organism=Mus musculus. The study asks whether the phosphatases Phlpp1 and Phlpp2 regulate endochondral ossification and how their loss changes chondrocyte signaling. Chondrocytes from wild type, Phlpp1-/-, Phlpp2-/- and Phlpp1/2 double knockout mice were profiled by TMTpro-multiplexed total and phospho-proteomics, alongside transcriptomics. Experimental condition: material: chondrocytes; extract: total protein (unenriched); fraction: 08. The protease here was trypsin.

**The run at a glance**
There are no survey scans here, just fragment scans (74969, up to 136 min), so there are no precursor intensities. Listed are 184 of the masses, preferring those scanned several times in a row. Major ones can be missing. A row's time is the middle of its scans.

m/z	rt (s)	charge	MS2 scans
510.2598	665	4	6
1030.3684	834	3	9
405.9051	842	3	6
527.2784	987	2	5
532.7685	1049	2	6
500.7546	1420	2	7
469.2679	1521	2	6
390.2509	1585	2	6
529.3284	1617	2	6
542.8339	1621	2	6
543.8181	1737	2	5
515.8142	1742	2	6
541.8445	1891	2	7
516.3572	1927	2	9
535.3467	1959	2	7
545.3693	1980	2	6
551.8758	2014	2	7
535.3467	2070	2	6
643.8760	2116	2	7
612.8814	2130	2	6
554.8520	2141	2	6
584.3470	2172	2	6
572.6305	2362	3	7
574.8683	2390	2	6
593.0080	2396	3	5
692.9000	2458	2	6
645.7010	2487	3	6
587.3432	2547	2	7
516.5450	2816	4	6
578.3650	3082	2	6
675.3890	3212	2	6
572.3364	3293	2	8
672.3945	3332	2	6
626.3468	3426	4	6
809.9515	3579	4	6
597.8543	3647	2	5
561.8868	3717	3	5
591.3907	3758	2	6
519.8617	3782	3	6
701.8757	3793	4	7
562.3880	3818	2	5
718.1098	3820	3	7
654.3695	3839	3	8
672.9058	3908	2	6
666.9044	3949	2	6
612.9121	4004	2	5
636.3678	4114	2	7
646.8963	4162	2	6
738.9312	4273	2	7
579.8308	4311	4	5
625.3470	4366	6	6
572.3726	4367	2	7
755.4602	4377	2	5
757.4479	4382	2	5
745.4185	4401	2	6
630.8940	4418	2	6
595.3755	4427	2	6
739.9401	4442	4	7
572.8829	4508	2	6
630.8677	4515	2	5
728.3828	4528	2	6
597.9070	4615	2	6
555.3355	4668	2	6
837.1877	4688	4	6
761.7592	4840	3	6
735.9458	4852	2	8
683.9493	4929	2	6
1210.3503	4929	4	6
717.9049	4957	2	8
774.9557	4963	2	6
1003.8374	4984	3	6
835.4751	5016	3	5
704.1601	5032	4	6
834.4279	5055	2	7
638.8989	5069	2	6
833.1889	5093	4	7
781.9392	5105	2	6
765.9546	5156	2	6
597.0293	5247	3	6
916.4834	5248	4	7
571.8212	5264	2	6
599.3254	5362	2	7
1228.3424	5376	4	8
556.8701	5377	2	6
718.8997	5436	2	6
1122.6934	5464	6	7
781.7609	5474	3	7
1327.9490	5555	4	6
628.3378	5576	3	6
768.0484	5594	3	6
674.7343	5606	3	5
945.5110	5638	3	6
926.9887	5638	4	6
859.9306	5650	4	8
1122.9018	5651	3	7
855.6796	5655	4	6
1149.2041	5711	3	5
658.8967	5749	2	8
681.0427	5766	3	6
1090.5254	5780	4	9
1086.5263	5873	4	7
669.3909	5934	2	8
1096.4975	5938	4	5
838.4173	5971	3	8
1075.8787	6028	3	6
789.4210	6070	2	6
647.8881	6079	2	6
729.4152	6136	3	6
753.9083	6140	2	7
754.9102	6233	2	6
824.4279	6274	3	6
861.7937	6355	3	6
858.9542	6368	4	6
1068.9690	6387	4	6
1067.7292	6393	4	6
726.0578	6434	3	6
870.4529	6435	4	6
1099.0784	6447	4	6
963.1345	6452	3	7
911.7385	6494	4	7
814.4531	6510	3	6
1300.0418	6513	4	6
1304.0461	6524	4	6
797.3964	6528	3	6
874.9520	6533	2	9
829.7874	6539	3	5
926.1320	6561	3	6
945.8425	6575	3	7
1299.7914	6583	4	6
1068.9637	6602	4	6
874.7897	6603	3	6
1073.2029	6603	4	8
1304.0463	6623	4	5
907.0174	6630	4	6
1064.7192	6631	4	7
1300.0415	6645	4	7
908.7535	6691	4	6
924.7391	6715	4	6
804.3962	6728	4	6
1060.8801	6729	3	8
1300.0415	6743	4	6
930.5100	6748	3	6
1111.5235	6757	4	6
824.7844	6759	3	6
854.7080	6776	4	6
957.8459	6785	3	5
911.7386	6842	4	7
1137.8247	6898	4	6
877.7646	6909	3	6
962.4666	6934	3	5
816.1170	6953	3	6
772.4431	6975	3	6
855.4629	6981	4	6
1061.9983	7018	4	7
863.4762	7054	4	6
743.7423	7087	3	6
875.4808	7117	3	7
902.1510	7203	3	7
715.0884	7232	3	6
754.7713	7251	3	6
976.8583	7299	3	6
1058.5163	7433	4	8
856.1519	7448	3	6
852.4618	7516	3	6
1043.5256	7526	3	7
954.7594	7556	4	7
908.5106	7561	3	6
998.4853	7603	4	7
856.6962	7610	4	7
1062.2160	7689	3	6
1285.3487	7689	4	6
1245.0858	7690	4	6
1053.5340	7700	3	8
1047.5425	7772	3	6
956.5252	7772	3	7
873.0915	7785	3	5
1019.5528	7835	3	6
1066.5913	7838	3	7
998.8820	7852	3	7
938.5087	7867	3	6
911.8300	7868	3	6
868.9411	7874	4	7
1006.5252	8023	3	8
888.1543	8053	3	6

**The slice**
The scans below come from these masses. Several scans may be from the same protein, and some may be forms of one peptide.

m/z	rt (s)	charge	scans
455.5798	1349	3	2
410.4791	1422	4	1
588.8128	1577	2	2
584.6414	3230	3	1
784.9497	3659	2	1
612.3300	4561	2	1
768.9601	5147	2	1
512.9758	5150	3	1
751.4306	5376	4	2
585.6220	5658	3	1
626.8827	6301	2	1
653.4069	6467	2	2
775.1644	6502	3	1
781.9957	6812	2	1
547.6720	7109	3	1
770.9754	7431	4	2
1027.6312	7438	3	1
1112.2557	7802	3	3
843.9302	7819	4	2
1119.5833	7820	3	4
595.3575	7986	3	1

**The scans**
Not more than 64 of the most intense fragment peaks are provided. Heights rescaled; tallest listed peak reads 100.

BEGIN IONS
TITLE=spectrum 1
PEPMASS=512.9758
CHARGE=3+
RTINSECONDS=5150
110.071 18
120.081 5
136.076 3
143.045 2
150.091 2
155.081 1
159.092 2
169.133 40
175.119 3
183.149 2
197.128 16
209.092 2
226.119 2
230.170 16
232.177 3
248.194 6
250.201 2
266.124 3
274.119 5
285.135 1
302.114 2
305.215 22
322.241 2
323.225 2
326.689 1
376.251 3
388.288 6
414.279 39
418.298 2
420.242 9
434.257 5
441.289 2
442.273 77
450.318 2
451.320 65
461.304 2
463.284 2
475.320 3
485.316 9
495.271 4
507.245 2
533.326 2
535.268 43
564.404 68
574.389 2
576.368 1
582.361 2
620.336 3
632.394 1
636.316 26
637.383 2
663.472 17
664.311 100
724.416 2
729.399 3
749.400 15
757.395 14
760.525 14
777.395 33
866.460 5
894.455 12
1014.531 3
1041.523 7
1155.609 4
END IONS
Match: [TMTpro]-DDEIPVLK[TMTpro]
Certainty: firm
From: Eukaryotic translation initiation factor 5B (Eif5b, Q05D44)
Fragment matches:
m/z 169.133: int. PV-CO
m/z 197.128: int. PV
m/z 305.215: whole tag
m/z 420.242: b1+
m/z 451.320: y1+
m/z 535.268: b2+
m/z 564.404: y2+
m/z 636.316: a3+
m/z 663.472: y3+
m/z 664.311: b3+
m/z 749.400: a4+
m/z 760.525: y4+
m/z 777.395: b4+

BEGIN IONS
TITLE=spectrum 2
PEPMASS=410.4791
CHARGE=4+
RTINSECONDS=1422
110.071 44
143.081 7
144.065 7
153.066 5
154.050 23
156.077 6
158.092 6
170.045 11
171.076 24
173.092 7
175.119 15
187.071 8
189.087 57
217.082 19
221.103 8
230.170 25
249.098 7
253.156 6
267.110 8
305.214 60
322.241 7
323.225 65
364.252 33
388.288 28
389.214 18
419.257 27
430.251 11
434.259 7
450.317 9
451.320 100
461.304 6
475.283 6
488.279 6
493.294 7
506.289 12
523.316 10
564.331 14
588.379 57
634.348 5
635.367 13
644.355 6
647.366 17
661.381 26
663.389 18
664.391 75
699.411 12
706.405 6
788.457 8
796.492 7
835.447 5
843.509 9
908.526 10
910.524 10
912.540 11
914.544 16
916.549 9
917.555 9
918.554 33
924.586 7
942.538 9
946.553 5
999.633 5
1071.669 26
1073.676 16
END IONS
Match: [TMTpro]-SESTAAAEHK[TMTpro]
Certainty: good
From: Phosphoenolpyruvate carboxykinase [GTP], mitochondrial (Pck2, Q8BH04)
Fragment matches:
m/z 110.071: Imm-H
m/z 305.214: whole tag
m/z 364.252: a1+
m/z 430.251: y5++
m/z 451.320: y1+
m/z 493.294: a2+
m/z 588.379: y2+
m/z 699.411: y3-H2O+
m/z 788.457: y4+
m/z 912.540: y6-H2O+

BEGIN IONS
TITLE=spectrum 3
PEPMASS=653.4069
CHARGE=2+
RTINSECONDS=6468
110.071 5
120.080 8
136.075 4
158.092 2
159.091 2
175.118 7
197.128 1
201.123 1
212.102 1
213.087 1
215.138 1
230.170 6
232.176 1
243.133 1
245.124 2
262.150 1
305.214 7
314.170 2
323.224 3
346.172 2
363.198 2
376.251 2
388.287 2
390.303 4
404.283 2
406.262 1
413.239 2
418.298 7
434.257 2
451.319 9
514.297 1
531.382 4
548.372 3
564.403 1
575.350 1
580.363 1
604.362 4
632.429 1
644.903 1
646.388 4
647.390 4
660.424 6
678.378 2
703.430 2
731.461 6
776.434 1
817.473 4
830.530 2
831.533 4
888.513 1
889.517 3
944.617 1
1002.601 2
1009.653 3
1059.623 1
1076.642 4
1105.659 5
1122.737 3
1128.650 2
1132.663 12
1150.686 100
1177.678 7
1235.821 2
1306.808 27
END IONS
Match: [TMTpro]-LLEAVLTSR
Certainty: firm
From: Nucleolar complex protein 4 homolog (Noc4l, Q8BHY2)
Fragment matches:
m/z 158.092: y1-NH3+
m/z 175.118: y1+
m/z 245.124: y2-NH3+
m/z 262.150: y2+
m/z 305.214: whole tag
m/z 346.172: y3-NH3+
m/z 363.198: y3+
m/z 390.303: a1+
m/z 418.298: b1+
m/z 531.382: b2+
m/z 575.350: y5+
m/z 632.429: a3+
m/z 646.388: y6+
m/z 660.424: b3+
m/z 731.461: b4+
m/z 830.530: b5+
m/z 888.513: y8+

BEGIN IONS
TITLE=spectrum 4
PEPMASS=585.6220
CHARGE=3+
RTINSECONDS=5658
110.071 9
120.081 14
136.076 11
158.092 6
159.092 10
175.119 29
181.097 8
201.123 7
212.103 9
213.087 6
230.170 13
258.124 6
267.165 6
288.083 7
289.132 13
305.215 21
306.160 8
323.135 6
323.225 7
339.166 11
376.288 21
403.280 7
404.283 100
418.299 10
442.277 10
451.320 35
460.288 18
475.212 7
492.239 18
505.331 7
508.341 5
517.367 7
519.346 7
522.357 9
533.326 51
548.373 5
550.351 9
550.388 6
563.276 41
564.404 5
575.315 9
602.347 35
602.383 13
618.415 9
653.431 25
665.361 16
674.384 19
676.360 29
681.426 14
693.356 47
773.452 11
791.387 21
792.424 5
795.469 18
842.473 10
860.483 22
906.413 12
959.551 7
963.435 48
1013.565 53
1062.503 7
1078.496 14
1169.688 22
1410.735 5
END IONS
Match: [TMTpro]-VEC[Carbamidomethyl]VGDDIAWMR
Certainty: firm
From: Phosphoenolpyruvate carboxykinase [GTP], mitochondrial (Pck2, Q8BH04)
Fragment matches:
m/z 158.092: y1-NH3+
m/z 159.092: Imm-W
m/z 175.119: y1+
m/z 258.124: int. AW
m/z 288.083: int. GDD
m/z 289.132: y2-NH3+
m/z 305.215: whole tag
m/z 306.160: y2+
m/z 376.288: a1+
m/z 404.283: b1+
m/z 475.212: y3-NH3+
m/z 492.239: y3+
m/z 505.331: a2+
m/z 533.326: b2+
m/z 563.276: y4+
m/z 665.361: a3+
m/z 676.360: y5+
m/z 693.356: b3+
m/z 791.387: y6+
m/z 792.424: b4+
m/z 906.413: y7+
m/z 963.435: y8+
m/z 1062.503: y9+

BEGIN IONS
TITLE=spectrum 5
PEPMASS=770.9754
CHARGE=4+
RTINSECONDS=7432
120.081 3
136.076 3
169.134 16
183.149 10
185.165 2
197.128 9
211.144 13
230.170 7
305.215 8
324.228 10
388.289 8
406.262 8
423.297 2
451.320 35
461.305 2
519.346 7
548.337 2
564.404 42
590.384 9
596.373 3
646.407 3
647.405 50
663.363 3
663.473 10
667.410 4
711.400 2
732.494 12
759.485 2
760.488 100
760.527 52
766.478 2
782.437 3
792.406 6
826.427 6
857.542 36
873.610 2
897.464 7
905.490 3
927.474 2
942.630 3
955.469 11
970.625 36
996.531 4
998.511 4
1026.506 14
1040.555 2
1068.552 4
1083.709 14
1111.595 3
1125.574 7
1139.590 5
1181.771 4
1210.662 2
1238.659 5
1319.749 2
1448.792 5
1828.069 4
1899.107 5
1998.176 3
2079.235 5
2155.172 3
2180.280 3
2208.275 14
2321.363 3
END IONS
Compared with scan 1, this peptide measures about 1543.97 Da heavier. The peaks in common include scan 1's y1+, y2+, y3+ and y4+. Shifted by that mass: that scan's b2+ to 2079.235 (b14+ here), b3+ to 2208.275 (b15+ here), b4+ to 2321.363 (b16+ here).
Match: [TMTpro]-TLAGLPLLVAYK[TMTpro]DDEIPVLK[TMTpro]
Certainty: firm
From: Eukaryotic translation initiation factor 5B (Eif5b, Q05D44)
Fragment matches:
m/z 136.076: Imm-Y
m/z 169.134: int. PV-CO
m/z 183.149: int. LP-CO
m/z 197.128: int. PV
m/z 211.144: int. LP
m/z 305.215: whole tag
m/z 324.228: int. LPL
m/z 406.262: b1+
m/z 423.297: int. PLLV
m/z 451.320: y1+
m/z 519.346: b2+
m/z 548.337: int. K[TMTpro]D
m/z 564.404: y2+
m/z 590.384: b3+
m/z 596.373: int. YK[TMTpro]
m/z 647.405: b4+
m/z 663.363: int. K[TMTpro]DD
m/z 663.473: y3+
m/z 667.410: int. AYK[TMTpro]
m/z 711.400: int. YK[TMTpro]D
m/z 732.494: a5+
m/z 760.488: b5+
m/z 760.527: y4+
m/z 766.478: parent-H2O++++
m/z 782.437: int. AYK[TMTpro]D
m/z 792.406: int. K[TMTpro]DDE
m/z 826.427: int. YK[TMTpro]DD
m/z 857.542: b6+
m/z 873.610: y5+
m/z 942.630: a7+
m/z 970.625: b7+
m/z 1083.709: b8+
m/z 1828.069: y10+
m/z 1899.107: y11+
m/z 1998.176: y12+
m/z 2079.235: b14+
m/z 2180.280: a15+
m/z 2208.275: b15+
m/z 2321.363: b16+

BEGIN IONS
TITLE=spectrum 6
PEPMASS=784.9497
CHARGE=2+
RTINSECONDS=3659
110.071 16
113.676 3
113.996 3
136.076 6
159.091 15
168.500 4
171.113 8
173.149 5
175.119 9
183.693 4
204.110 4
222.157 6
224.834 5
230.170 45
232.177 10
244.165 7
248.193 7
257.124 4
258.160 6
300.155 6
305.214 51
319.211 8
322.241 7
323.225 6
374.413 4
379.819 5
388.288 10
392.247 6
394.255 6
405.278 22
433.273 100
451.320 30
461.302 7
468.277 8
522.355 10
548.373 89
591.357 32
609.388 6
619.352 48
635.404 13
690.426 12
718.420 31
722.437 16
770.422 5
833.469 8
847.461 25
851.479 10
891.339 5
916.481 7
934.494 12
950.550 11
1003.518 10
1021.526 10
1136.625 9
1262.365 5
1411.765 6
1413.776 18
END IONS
Match: [TMTpro]-QWVESSPK[TMTpro]
Certainty: firm
From: Tensin-3 (Tns3, Q5SSZ5)
Fragment matches:
m/z 159.091: Imm-W
m/z 305.214: whole tag
m/z 405.278: a1+
m/z 433.273: b1+
m/z 451.320: y1+
m/z 548.373: y2+
m/z 591.357: a2+
m/z 619.352: b2+
m/z 635.404: y3+
m/z 690.426: a3+
m/z 718.420: b3+
m/z 722.437: y4+
m/z 833.469: y5-H2O+
m/z 847.461: b4+
m/z 851.479: y5+
m/z 916.481: b5-H2O+
m/z 934.494: b5+
m/z 950.550: y6+
m/z 1003.518: b6-H2O+
m/z 1021.526: b6+
m/z 1136.625: y7+

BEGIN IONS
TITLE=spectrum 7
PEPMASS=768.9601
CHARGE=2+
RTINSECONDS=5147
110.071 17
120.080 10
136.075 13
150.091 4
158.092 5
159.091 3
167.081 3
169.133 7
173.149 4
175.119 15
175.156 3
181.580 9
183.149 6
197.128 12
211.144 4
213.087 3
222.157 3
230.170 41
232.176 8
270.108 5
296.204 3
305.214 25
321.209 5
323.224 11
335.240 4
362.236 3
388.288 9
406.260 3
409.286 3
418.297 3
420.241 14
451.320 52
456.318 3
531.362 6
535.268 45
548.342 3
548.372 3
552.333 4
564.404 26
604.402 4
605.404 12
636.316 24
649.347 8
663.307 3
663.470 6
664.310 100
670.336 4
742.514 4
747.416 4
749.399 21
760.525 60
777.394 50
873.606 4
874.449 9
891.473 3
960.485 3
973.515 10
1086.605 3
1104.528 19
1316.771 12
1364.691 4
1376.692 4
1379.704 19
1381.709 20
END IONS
The same neutral mass as scan 1, in a different charge state and at about the same time. Shared peaks include that scan's b1+, b2+, b3+, b4+, y1+, y2+, y3+ and y4+.
Match: [TMTpro]-DDEIPVLK[TMTpro]
Certainty: firm
From: Eukaryotic translation initiation factor 5B (Eif5b, Q05D44)
Fragment matches:
m/z 169.133: int. PV-CO
m/z 183.149: int. IP-CO
m/z 197.128: int. PV
m/z 211.144: int. IP
m/z 305.214: whole tag
m/z 420.241: b1+
m/z 451.320: y1+
m/z 535.268: b2+
m/z 564.404: y2+
m/z 636.316: a3+
m/z 663.470: y3+
m/z 664.310: b3+
m/z 742.514: y4-H2O+
m/z 749.399: a4+
m/z 760.525: y4+
m/z 777.394: b4+
m/z 873.606: y5+
m/z 874.449: b5+
m/z 973.515: b6+
m/z 1086.605: b7+

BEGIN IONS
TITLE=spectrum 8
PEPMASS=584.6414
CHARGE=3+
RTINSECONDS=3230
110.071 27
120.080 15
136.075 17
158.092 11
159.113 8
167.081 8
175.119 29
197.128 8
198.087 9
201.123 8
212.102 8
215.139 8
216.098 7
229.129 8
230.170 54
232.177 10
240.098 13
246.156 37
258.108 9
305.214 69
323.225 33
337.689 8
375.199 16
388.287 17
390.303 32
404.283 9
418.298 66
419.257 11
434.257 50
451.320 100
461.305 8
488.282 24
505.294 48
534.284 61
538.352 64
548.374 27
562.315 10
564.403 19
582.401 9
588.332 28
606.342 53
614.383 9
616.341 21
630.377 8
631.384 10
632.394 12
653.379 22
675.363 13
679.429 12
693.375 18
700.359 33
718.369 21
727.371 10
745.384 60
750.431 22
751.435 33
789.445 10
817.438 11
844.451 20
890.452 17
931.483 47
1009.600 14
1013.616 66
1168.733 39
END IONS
Match: [TMTpro]-EATSQSVEQLEAR
Certainty: firm
From: Homer protein homolog 3 (Homer3, Q99JP6)
Fragment matches:
m/z 158.092: y1-NH3+
m/z 175.119: y1+
m/z 229.129: y2-NH3+
m/z 246.156: y2+
m/z 305.214: whole tag
m/z 375.199: y3+
m/z 434.257: b1+
m/z 488.282: y4+
m/z 505.294: b2+
m/z 588.332: b3-H2O+
m/z 606.342: b3+
m/z 616.341: y5+
m/z 675.363: b4-H2O+
m/z 693.375: b4+
m/z 727.371: y6-H2O+
m/z 745.384: y6+
m/z 844.451: y7+
m/z 890.452: b6-H2O+
m/z 931.483: y8+

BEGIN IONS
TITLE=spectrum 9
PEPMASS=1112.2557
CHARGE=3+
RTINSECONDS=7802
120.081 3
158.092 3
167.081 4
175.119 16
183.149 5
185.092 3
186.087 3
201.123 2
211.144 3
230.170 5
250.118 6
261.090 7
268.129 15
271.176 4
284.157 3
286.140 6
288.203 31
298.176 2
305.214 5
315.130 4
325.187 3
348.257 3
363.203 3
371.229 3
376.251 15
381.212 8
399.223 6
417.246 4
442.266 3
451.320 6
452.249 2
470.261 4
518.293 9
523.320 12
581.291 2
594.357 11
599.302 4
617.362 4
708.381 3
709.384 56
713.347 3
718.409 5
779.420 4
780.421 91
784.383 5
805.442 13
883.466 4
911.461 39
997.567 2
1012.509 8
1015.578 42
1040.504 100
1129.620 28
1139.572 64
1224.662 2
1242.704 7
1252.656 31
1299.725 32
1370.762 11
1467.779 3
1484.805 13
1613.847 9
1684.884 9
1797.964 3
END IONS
Match: [TMTpro]-AFADAMEVIPSTLAENAGLNPISTVTELR
Certainty: firm
From: T-complex protein 1 subunit delta (Cct4, P80315)
Fragment matches:
m/z 120.081: Imm-F
m/z 158.092: y1-NH3+
m/z 167.081: int. PS-H2O
m/z 175.119: y1+
m/z 183.149: int. IP-CO
m/z 185.092: int. PS
m/z 186.087: int. NA
m/z 201.123: int. IS
m/z 211.144: int. IP
m/z 261.090: int. ME
m/z 268.129: int. PST-H2O
m/z 271.176: y2-NH3+
m/z 286.140: int. PST
m/z 288.203: y2+
m/z 298.176: int. IPS
m/z 305.214: whole tag
m/z 315.130: int. AEN
m/z 325.187: int. LNP
m/z 348.257: a1+
m/z 376.251: b1+
m/z 399.223: int. IPST
m/z 417.246: y3+
m/z 470.261: int. PSTLA
m/z 518.293: y4+
m/z 523.320: b2+
m/z 594.357: b3+
m/z 599.302: int. PSTLAE
m/z 617.362: y5+
m/z 709.384: b4+
m/z 718.409: y6+
m/z 780.421: b5+
m/z 805.442: y7+
m/z 883.466: a6+
m/z 911.461: b6+
m/z 997.567: y9-H2O+
m/z 1012.509: a7+
m/z 1015.578: y9+
m/z 1040.504: b7+
m/z 1129.620: y10+
m/z 1139.572: b8+
m/z 1224.662: a9+
m/z 1242.704: y11+
m/z 1252.656: b9+
m/z 1299.725: y12+
m/z 1370.762: y13+
m/z 1467.779: y14-NH3+
m/z 1484.805: y14+
m/z 1613.847: y15+
m/z 1684.884: y16+
m/z 1797.964: y17+

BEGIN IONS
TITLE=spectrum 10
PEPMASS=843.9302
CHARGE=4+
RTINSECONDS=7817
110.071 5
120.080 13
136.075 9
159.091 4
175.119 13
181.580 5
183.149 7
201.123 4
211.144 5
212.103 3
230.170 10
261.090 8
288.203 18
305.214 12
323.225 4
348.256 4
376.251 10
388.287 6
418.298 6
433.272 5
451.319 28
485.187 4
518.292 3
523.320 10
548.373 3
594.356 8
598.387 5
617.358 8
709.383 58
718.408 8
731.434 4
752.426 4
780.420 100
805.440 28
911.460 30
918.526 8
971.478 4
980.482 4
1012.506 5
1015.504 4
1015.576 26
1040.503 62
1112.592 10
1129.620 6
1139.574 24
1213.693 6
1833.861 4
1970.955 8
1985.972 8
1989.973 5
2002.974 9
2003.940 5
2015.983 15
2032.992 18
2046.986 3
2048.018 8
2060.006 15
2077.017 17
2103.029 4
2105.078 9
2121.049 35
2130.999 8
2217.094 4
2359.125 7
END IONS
Relative to scan 9, the neutral mass is about 37.95 Da heavier. Shared peaks include scan 9's y1+, y2+, y4+, y5+, y6+, y7+, y9+ and y10+.
Match: [TMTpro]-AFADAMEVIPSTLAENAGLNPISTVTELR with a calcium ion in place of two protons (+37.947 Da); the site is not settled
Certainty: good
From: T-complex protein 1 subunit delta (Cct4, P80315)
Fragment matches:
m/z 120.080: Imm-F
m/z 175.119: y1+
m/z 183.149: int. IP-CO
m/z 201.123: int. IS
m/z 211.144: int. IP
m/z 212.103: int. NP
m/z 261.090: int. ME
m/z 288.203: y2+
m/z 305.214: whole tag
m/z 348.256: a1+
m/z 376.251: b1+
m/z 518.292: y4+
m/z 523.320: b2+
m/z 594.356: b3+
m/z 617.358: y5+
m/z 709.383: b4+
m/z 718.408: y6+
m/z 752.426: a5+
m/z 780.420: b5+
m/z 805.440: y7+
m/z 911.460: b6+
m/z 918.526: y8+
m/z 1012.506: y19++
m/z 1015.576: y9+
m/z 1040.503: b7+
m/z 1112.592: y10-NH3+
m/z 1129.620: y10+
m/z 1139.574: b8+
m/z 2103.029: y20-H2O+
m/z 2121.049: y20+
m/z 2130.999: b18+
m/z 2217.094: y21-NH3+

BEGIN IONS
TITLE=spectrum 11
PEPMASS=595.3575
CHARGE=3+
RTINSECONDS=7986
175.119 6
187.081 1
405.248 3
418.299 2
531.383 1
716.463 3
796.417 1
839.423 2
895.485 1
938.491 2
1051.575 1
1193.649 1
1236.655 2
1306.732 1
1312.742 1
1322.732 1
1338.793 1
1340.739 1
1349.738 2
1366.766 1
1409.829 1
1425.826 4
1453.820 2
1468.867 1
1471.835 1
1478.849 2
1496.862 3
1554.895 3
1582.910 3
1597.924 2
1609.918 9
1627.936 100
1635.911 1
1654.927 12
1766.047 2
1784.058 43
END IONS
Match: [TMTpro]-LIAGGGAPEIELALR
Certainty: firm
From: T-complex protein 1 subunit delta (Cct4, P80315)
Fragment matches:
m/z 175.119: y1+
m/z 418.299: b1+
m/z 531.383: b2+
m/z 716.463: b5+
m/z 1051.575: y10-NH3+
m/z 1236.655: y13-NH3+
m/z 1312.742: b11+
m/z 1349.738: y14-NH3+
m/z 1366.766: y14+
m/z 1425.826: b12+
m/z 1468.867: a13+
m/z 1478.849: b13-H2O+
m/z 1496.862: b13+
m/z 1784.058: parent+

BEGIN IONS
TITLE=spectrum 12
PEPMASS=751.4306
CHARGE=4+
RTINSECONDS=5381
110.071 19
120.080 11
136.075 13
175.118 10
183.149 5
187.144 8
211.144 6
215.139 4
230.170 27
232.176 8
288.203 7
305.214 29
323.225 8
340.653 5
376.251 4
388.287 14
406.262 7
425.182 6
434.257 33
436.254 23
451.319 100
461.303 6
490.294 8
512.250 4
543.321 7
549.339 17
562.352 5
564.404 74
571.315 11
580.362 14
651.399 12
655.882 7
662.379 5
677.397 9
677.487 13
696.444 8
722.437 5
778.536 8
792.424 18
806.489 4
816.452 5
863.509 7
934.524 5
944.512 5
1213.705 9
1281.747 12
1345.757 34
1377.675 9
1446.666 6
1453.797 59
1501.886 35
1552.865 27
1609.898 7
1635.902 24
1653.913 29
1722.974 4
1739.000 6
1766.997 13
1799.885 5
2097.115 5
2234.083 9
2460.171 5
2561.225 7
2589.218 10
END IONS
Match: [TMTpro]-MIQDGK[TMTpro]GDVTITNDGATILK[TMTpro]
Certainty: firm
From: T-complex protein 1 subunit delta (Cct4, P80315)
Fragment matches:
m/z 187.144: int. TI-CO
m/z 215.139: int. TI
m/z 305.214: whole tag
m/z 436.254: b1+
m/z 451.319: y1+
m/z 549.339: b2+
m/z 564.404: y2+
m/z 662.379: int. DGK[TMTpro]G
m/z 677.397: b3+
m/z 677.487: y3+
m/z 778.536: y4+
m/z 792.424: b4+
m/z 934.524: b12++
m/z 1281.747: b6+
m/z 1453.797: b8+
m/z 1552.865: b9+
m/z 1635.902: b10-H2O+
m/z 1653.913: b10+
m/z 1739.000: a11+
m/z 1766.997: b11+
m/z 2097.115: b14+

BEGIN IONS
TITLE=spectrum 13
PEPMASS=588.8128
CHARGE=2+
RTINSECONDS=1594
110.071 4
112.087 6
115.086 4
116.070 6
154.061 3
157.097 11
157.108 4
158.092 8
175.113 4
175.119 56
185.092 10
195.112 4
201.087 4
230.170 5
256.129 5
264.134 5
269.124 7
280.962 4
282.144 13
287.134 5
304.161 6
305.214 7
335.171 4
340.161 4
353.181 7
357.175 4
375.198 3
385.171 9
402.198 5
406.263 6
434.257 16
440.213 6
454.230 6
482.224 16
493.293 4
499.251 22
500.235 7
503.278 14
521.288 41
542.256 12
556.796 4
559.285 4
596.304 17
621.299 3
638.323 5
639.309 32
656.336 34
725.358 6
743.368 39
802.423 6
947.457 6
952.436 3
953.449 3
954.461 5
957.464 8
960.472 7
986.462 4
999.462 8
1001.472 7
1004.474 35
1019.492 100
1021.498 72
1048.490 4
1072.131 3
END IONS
Match: [TMTpro]-ESPPSAER
Certainty: firm
From: Tensin-3 (Tns3, Q5SSZ5)
Fragment matches:
m/z 112.087: Imm-R-NH3
m/z 157.108: y1-H2O+
m/z 158.092: y1-NH3+
m/z 175.119: y1+
m/z 256.129: int. PSA
m/z 264.134: int. SPP-H2O
m/z 282.144: int. SPP
m/z 287.134: y2-NH3+
m/z 304.161: y2+
m/z 305.214: whole tag
m/z 353.181: int. PPSA
m/z 375.198: y3+
m/z 385.171: int. PSAE
m/z 406.263: a1+
m/z 434.257: b1+
m/z 482.224: int. PPSAE
m/z 493.293: a2+
m/z 503.278: b2-H2O+
m/z 521.288: b2+
m/z 542.256: y5-NH3+
m/z 559.285: y5+
m/z 638.323: y6-H2O+
m/z 639.309: y6-NH3+
m/z 656.336: y6+
m/z 725.358: y7-H2O+
m/z 743.368: y7+
m/z 802.423: b5+

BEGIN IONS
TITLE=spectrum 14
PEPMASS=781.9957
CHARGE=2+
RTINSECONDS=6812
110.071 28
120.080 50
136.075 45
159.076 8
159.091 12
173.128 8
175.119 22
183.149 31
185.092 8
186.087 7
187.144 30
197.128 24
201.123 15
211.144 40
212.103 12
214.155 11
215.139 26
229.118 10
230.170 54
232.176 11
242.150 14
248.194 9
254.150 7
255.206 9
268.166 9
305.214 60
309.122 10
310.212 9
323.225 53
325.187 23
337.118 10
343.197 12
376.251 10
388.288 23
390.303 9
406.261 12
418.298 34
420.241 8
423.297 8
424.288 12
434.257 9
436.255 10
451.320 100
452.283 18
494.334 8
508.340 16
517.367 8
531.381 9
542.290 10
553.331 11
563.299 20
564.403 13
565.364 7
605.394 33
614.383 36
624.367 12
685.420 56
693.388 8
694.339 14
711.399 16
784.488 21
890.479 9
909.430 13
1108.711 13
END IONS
Match: TLAGLPLLVAYK[TMTpro]
Certainty: firm
From: Eukaryotic translation initiation factor 5B (Eif5b, Q05D44)
Fragment matches:
m/z 136.075: Imm-Y
m/z 187.144: a2+
m/z 197.128: b2-H2O+
m/z 215.139: b2+
m/z 242.150: int. LAG
m/z 268.166: b3-H2O+
m/z 305.214: whole tag
m/z 325.187: b4-H2O+
m/z 343.197: b4+
m/z 423.297: int. PLLV
m/z 451.320: y1+
m/z 494.334: int. PLLVA
m/z 553.331: b6+
m/z 614.383: y2+
m/z 685.420: y3+
m/z 784.488: y4+

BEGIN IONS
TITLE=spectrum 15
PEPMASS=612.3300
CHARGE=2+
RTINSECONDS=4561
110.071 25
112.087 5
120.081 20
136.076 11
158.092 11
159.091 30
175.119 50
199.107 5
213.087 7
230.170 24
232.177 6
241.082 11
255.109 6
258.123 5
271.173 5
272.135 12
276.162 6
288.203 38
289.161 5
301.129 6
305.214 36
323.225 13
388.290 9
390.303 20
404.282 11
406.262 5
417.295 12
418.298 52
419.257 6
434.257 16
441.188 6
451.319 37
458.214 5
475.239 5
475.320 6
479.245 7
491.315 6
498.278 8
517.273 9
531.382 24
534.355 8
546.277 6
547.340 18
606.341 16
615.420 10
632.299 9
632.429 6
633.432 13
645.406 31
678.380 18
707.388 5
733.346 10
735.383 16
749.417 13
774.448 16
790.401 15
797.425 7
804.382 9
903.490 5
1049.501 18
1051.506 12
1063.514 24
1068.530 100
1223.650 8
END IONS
Match: [TMTpro]-ELMAWNR
Certainty: firm
From: Small ribosomal subunit protein mS26 (Mrps26, Q80ZS3)
Fragment matches:
m/z 112.087: Imm-R-NH3
m/z 158.092: y1-NH3+
m/z 159.091: Imm-W
m/z 175.119: y1+
m/z 272.135: y2-NH3+
m/z 289.161: y2+
m/z 305.214: whole tag
m/z 406.262: a1+
m/z 434.257: b1+
m/z 458.214: y3-NH3+
m/z 475.239: y3+
m/z 546.277: y4+
m/z 547.340: b2+
m/z 678.380: b3+
m/z 749.417: b4+
m/z 790.401: y6+
m/z 1223.650: parent+
Probable second peptide in the scan: [TMTpro]-LLDEEEATDNDLR, 3+, precursor 612.98. Ions: y2+ 288.203, y4+ 517.273, b2+ 531.382, y5+ 632.299, y6+ 733.346, y7+ 804.382

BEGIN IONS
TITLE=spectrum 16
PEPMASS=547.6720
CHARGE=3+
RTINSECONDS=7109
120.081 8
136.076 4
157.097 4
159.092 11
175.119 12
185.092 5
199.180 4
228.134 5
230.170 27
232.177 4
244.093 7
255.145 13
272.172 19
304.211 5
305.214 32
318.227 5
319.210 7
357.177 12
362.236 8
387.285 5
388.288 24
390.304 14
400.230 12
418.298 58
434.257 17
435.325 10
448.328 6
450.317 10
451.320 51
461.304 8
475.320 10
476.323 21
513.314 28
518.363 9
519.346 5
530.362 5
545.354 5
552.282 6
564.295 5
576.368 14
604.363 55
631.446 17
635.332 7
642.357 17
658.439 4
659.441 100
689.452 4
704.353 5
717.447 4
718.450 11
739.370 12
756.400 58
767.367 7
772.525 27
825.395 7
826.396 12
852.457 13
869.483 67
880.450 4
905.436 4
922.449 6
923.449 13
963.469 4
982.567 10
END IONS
Match: [TMTpro]-LQLILNEIQPR
Certainty: firm
From: tRNA (32-2'-O)-methyltransferase regulator THADA (Thada, A8C756)
Fragment matches:
m/z 175.119: y1+
m/z 228.134: int. LN
m/z 244.093: int. NE
m/z 255.145: y2-NH3+
m/z 272.172: y2+
m/z 305.214: whole tag
m/z 357.177: int. LNE
m/z 390.304: a1+
m/z 400.230: y3+
m/z 418.298: b1+
m/z 513.314: y4+
m/z 518.363: a2+
m/z 631.446: a3+
m/z 642.357: y5+
m/z 659.441: b3+
m/z 739.370: y6-NH3+
m/z 756.400: y6+
m/z 772.525: b4+
m/z 852.457: y7-NH3+
m/z 869.483: y7+
m/z 982.567: y8+

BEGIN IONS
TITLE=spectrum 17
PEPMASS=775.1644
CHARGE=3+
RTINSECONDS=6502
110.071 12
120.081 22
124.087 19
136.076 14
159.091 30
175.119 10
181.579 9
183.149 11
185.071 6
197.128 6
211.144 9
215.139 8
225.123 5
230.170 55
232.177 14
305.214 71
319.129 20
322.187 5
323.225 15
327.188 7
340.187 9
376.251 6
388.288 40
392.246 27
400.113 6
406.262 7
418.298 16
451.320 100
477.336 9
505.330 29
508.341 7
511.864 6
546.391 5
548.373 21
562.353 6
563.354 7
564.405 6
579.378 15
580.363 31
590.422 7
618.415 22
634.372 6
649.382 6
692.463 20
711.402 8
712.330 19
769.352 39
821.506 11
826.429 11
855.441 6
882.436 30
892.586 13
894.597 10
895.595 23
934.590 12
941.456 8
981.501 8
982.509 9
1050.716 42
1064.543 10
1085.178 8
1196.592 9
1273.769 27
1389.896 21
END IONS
Match: [TMTpro]-SLLK[TMTpro]PLELELQK[TMTpro]
Certainty: firm
From: Glucoside xylosyltransferase 1 (Gxylt1, Q3UHH8)
Fragment matches:
m/z 305.214: whole tag
m/z 340.187: int. PLE
m/z 392.246: b1+
m/z 451.320: y1+
m/z 477.336: a2+
m/z 505.330: b2+
m/z 562.353: y2-NH3+
m/z 579.378: y2+
m/z 590.422: a3+
m/z 618.415: b3+
m/z 692.463: y3+
m/z 821.506: y4+
m/z 934.590: y5+
m/z 1050.716: b4+
m/z 1273.769: y8+
m/z 1389.896: b7+

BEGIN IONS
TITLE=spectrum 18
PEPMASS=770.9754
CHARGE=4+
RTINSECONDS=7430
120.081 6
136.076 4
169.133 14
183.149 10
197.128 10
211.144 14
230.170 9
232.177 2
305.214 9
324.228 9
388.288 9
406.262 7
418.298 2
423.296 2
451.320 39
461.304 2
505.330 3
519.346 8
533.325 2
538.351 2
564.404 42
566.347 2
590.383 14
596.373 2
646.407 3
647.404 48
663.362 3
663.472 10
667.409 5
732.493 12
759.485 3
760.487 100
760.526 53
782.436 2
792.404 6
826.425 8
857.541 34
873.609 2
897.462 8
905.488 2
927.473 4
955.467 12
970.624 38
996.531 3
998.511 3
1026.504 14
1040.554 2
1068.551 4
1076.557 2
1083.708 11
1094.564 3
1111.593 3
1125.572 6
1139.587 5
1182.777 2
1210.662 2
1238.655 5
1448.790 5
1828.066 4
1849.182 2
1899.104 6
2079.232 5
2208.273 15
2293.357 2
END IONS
Same precursor as scan 5 and at about the same time. Shared peaks include scan 5's b15+, y1+, y2+, y3+, y4+, y5+, y10+ and y11+.
Match: [TMTpro]-TLAGLPLLVAYK[TMTpro]DDEIPVLK[TMTpro]
Certainty: firm
From: Eukaryotic translation initiation factor 5B (Eif5b, Q05D44)
Fragment matches:
m/z 136.076: Imm-Y
m/z 169.133: int. PV-CO
m/z 183.149: int. LP-CO
m/z 197.128: int. PV
m/z 211.144: int. LP
m/z 305.214: whole tag
m/z 324.228: int. LPL
m/z 406.262: b1+
m/z 423.296: int. PLLV
m/z 451.320: y1+
m/z 519.346: b2+
m/z 564.404: y2+
m/z 590.383: b3+
m/z 596.373: int. YK[TMTpro]
m/z 647.404: b4+
m/z 663.362: int. K[TMTpro]DD
m/z 663.472: y3+
m/z 667.409: int. AYK[TMTpro]
m/z 732.493: a5+
m/z 760.487: b5+
m/z 760.526: y4+
m/z 782.436: int. AYK[TMTpro]D
m/z 792.404: int. K[TMTpro]DDE
m/z 826.425: int. YK[TMTpro]DD
m/z 857.541: b6+
m/z 873.609: y5+
m/z 970.624: b7+
m/z 1083.708: b8+
m/z 1182.777: b9+
m/z 1828.066: y10+
m/z 1849.182: b12+
m/z 1899.104: y11+
m/z 2079.232: b14+
m/z 2208.273: b15+

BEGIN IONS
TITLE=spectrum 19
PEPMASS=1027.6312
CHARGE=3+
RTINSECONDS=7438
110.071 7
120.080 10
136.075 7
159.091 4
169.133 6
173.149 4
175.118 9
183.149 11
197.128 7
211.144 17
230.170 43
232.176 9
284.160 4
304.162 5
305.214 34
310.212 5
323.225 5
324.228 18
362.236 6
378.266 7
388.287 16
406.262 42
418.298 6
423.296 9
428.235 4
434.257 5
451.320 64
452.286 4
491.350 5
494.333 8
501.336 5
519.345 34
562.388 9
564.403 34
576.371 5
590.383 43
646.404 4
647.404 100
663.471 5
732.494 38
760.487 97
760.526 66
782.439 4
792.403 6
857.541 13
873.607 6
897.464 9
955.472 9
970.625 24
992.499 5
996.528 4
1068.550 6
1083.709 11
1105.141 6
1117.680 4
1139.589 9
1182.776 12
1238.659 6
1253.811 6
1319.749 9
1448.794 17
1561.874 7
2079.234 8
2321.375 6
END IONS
The same neutral mass as scan 5, in a different charge state and at about the same time. Shared peaks include that scan's b8+, b14+, b16+, y1+, y2+, y3+, y4+ and y5+.
Match: [TMTpro]-TLAGLPLLVAYK[TMTpro]DDEIPVLK[TMTpro]
Certainty: firm
From: Eukaryotic translation initiation factor 5B (Eif5b, Q05D44)
Fragment matches:
m/z 136.075: Imm-Y
m/z 169.133: int. PV-CO
m/z 183.149: int. LP-CO
m/z 197.128: int. PV
m/z 211.144: int. LP
m/z 305.214: whole tag
m/z 310.212: int. IPV
m/z 324.228: int. LPL
m/z 378.266: a1+
m/z 406.262: b1+
m/z 423.296: int. PLLV
m/z 451.320: y1+
m/z 491.350: a2+
m/z 494.333: int. PLLVA
m/z 501.336: b2-H2O+
m/z 519.345: b2+
m/z 562.388: a3+
m/z 564.403: y2+
m/z 590.383: b3+
m/z 647.404: b4+
m/z 663.471: y3+
m/z 732.494: a5+
m/z 760.487: b5+
m/z 760.526: y4+
m/z 782.439: int. AYK[TMTpro]D
m/z 792.403: int. K[TMTpro]DDE
m/z 857.541: b6+
m/z 873.607: y5+
m/z 970.625: b7+
m/z 1083.709: b8+
m/z 1117.680: y7+
m/z 1182.776: b9+
m/z 1253.811: b10+
m/z 2079.234: b14+
m/z 2321.375: b16+

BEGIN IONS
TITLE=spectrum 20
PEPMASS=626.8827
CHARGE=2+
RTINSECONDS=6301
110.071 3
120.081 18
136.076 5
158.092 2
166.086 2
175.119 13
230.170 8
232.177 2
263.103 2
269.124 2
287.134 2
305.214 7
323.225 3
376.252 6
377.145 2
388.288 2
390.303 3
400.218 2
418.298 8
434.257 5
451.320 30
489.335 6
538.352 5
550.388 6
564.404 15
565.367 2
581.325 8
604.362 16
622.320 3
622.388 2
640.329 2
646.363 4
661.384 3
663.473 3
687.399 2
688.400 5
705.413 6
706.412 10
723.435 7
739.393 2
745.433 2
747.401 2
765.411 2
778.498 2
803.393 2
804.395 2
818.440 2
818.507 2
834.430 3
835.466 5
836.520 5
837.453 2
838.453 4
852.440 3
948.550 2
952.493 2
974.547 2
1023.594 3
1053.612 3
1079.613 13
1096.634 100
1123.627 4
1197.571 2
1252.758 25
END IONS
Match: [TMTpro]-LFGTLLER
Certainty: good
Competing matches: [TMTpro]-LFGTILER [speculative]
These differ only by I and L, which have the same mass.
From: Nucleolar complex protein 4 homolog (Noc4l, Q8BHY2) (or a close relative)
Fragment matches (best match):
m/z 120.081: Imm-F
m/z 158.092: y1-NH3+
m/z 175.119: y1+
m/z 287.134: y2-NH3+
m/z 305.214: whole tag
m/z 390.303: a1+
m/z 400.218: y3-NH3+
m/z 418.298: b1+
m/z 565.367: b2+
m/z 622.388: b3+
m/z 688.400: y6+
m/z 723.435: b4+
m/z 818.440: y7-NH3+
m/z 818.507: b5-H2O+
m/z 835.466: y7+
m/z 836.520: b5+
m/z 1252.758: parent+
Probable second peptide in the scan: [TMTpro]-ALDTMNFDVIK[TMTpro], 3+, precursor 625.69. Ions: y1+ 451.320, b2+ 489.335, y2+ 564.404, b3+ 604.362, y3+ 663.473, b4+ 705.413, y4+ 778.498

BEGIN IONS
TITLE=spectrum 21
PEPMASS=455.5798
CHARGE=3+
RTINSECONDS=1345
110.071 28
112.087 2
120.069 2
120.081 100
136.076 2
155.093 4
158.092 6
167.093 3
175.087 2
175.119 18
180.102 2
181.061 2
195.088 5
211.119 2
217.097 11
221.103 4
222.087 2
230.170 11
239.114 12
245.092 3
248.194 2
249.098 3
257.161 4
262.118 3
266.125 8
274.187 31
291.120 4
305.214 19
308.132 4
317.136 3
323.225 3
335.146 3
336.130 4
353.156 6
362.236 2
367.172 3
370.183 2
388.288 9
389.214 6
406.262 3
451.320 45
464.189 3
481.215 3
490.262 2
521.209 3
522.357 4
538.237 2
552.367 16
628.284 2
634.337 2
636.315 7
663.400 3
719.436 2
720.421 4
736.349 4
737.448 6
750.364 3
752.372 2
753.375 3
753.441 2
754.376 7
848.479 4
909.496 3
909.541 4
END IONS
Match: FNTHQGQTK[TMTpro]
Certainty: firm
From: Diphosphomevalonate decarboxylase (Mvd, Q99JF5)
Fragment matches:
m/z 110.071: Imm-H
m/z 120.081: Imm-F
m/z 211.119: int. TH-CO
m/z 221.103: int. TH-H2O
m/z 239.114: int. TH
m/z 245.092: b2-NH3+
m/z 262.118: b2+
m/z 266.125: int. HQ
m/z 305.214: whole tag
m/z 335.146: int. NTH-H2O
m/z 353.156: int. NTH
m/z 367.172: int. THQ
m/z 451.320: y1+
m/z 481.215: int. NTHQ
m/z 552.367: y2+
m/z 628.284: b5+
m/z 663.400: y3-NH3+
m/z 719.436: y4-H2O+
m/z 720.421: y4-NH3+
m/z 737.448: y4+
m/z 848.479: y5-NH3+

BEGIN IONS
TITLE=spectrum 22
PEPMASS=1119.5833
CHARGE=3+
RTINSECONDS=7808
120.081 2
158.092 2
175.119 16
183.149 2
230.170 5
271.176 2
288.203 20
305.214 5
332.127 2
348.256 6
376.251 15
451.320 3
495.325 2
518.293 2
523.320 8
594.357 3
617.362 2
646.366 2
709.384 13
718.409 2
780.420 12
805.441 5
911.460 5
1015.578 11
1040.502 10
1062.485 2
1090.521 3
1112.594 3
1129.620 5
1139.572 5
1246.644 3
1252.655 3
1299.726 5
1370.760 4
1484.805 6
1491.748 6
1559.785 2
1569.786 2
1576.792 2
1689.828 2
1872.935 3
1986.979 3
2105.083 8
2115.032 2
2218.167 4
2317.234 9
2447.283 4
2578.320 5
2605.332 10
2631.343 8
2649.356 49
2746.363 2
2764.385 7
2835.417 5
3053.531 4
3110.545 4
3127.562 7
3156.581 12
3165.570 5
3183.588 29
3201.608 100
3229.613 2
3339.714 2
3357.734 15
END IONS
Relative to scan 9, this peptide measures about 21.98 Da heavier. Shared peaks include that scan's y5+, y6+, y7+, y9+, y10+, y12+, y13+ and y14+.
Match: [TMTpro]-AFADAMEVIPSTLAENAGLNPISTVTELR plus a sodium ion in place of a proton (+21.982 Da), site not determined
Certainty: good
From: T-complex protein 1 subunit delta (Cct4, P80315)
Fragment matches:
m/z 120.081: Imm-F
m/z 158.092: y1-NH3+
m/z 175.119: y1+
m/z 271.176: y2-NH3+
m/z 288.203: y2+
m/z 305.214: whole tag
m/z 332.127: int. AME
m/z 348.256: a1+
m/z 376.251: b1+
m/z 495.325: a2+
m/z 518.293: y4+
m/z 523.320: b2+
m/z 594.357: b3+
m/z 617.362: y5+
m/z 709.384: b4+
m/z 718.409: y6+
m/z 780.420: b5+
m/z 805.441: y7+
m/z 911.460: b6+
m/z 1015.578: y9+
m/z 1040.502: b7+
m/z 1112.594: y10-NH3+
m/z 1129.620: y10+
m/z 1139.572: b8+
m/z 1252.655: b9+
m/z 1299.726: y12+
m/z 1370.760: y13+
m/z 1484.805: y14+
m/z 1689.828: y16-NH3+
m/z 1872.935: b15+
m/z 1986.979: b16+
m/z 2105.083: y20+
m/z 2115.032: b18+
m/z 2218.167: y21+
m/z 2317.234: y22+
m/z 2631.343: y25-NH3+
m/z 2746.363: y26-NH3+
m/z 3165.570: b28-NH3+

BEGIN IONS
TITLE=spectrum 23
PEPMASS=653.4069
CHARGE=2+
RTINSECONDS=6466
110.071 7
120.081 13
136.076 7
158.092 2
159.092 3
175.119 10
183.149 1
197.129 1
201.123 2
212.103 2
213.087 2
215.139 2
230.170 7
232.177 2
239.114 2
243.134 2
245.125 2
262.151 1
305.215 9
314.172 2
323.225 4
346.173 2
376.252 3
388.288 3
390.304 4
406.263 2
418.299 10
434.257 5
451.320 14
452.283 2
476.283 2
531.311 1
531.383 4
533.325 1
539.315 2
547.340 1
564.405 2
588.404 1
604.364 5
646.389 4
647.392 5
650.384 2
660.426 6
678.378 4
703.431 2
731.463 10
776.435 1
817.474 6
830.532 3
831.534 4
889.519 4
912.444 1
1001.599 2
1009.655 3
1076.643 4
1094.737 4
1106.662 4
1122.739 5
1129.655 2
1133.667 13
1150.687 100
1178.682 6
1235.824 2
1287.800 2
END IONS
Same precursor as scan 3 and at about the same time. Shared peaks include that scan's b1+, b2+, b3+, b4+, b5+, y1+, y2+ and y6+.
Match: [TMTpro]-LLEAVLTSR
Certainty: firm
From: Nucleolar complex protein 4 homolog (Noc4l, Q8BHY2)
Fragment matches:
m/z 158.092: y1-NH3+
m/z 175.119: y1+
m/z 245.125: y2-NH3+
m/z 262.151: y2+
m/z 305.215: whole tag
m/z 346.173: y3-NH3+
m/z 390.304: a1+
m/z 418.299: b1+
m/z 476.283: y4+
m/z 531.383: b2+
m/z 646.389: y6+
m/z 660.426: b3+
m/z 731.463: b4+
m/z 830.532: b5+

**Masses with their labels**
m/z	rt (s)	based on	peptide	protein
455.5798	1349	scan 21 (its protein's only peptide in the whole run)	FNTHQGQTK[TMTpro]	Mvd (rests on one peptide)
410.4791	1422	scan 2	[TMTpro]-SESTAAAEHK[TMTpro]	Pck2
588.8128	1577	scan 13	[TMTpro]-ESPPSAER	Tns3
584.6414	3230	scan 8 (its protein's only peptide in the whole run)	[TMTpro]-EATSQSVEQLEAR	Homer3 (rests on one peptide)
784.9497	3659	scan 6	[TMTpro]-QWVESSPK[TMTpro]	Tns3
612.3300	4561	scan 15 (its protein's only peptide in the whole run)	[TMTpro]-ELMAWNR	Mrps26 (rests on one peptide)
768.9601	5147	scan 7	[TMTpro]-DDEIPVLK[TMTpro]	Eif5b
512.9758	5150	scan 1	[TMTpro]-DDEIPVLK[TMTpro]	Eif5b
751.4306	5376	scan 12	[TMTpro]-MIQDGK[TMTpro]GDVTITNDGATILK[TMTpro]	Cct4
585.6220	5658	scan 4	[TMTpro]-VEC[Carbamidomethyl]VGDDIAWMR	Pck2
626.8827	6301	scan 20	[TMTpro]-LFGTLLER	Noc4l (or a close relative)
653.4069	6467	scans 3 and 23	[TMTpro]-LLEAVLTSR	Noc4l
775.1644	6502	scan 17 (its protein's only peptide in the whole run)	[TMTpro]-SLLK[TMTpro]PLELELQK[TMTpro]	Gxylt1 (rests on one peptide)
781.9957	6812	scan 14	TLAGLPLLVAYK[TMTpro]	Eif5b
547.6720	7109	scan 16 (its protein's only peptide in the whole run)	[TMTpro]-LQLILNEIQPR	Thada (rests on one peptide)
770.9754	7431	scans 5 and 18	[TMTpro]-TLAGLPLLVAYK[TMTpro]DDEIPVLK[TMTpro]	Eif5b
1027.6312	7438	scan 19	[TMTpro]-TLAGLPLLVAYK[TMTpro]DDEIPVLK[TMTpro]	Eif5b
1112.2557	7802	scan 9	[TMTpro]-AFADAMEVIPSTLAENAGLNPISTVTELR	Cct4
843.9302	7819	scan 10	[TMTpro]-AFADAMEVIPSTLAENAGLNPISTVTELR with a calcium ion in place of two protons (+37.947 Da) (unlocalised)	Cct4
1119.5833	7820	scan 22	[TMTpro]-AFADAMEVIPSTLAENAGLNPISTVTELR plus a sodium ion in place of a proton (+21.982 Da), site not determined	Cct4
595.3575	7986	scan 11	[TMTpro]-LIAGGGAPEIELALR	Cct4

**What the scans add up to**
- Scans 1, 5, 7, 14, 18 and 19: 3 peptides of Eukaryotic translation initiation factor 5B (Eif5b, Q05D44). These scans cover residues 937-956 of its 1216 residues.
- Scans 2 and 4: 2 peptides of Phosphoenolpyruvate carboxykinase [GTP], mitochondrial (Pck2, Q8BH04). These scans cover residues 323-334 and 480-489 of its 640 residues.
- Scans 3, 20 and 23: 2 peptides of Nucleolar complex protein 4 homolog (Noc4l, Q8BHY2). These scans cover residues 17-25 and 56-63 of its 516 residues. 1 of the peptides could also come from a close relative.
- Scans 6 and 13: 2 peptides of Tensin-3 (Tns3, Q5SSZ5). These scans cover residues 933-948 of its 1440 residues.
- Scans 9, 10, 11, 12 and 22: 3 peptides of T-complex protein 1 subunit delta (Cct4, P80315). These scans cover residues 60-79, 421-435 and 453-481 of its 539 residues.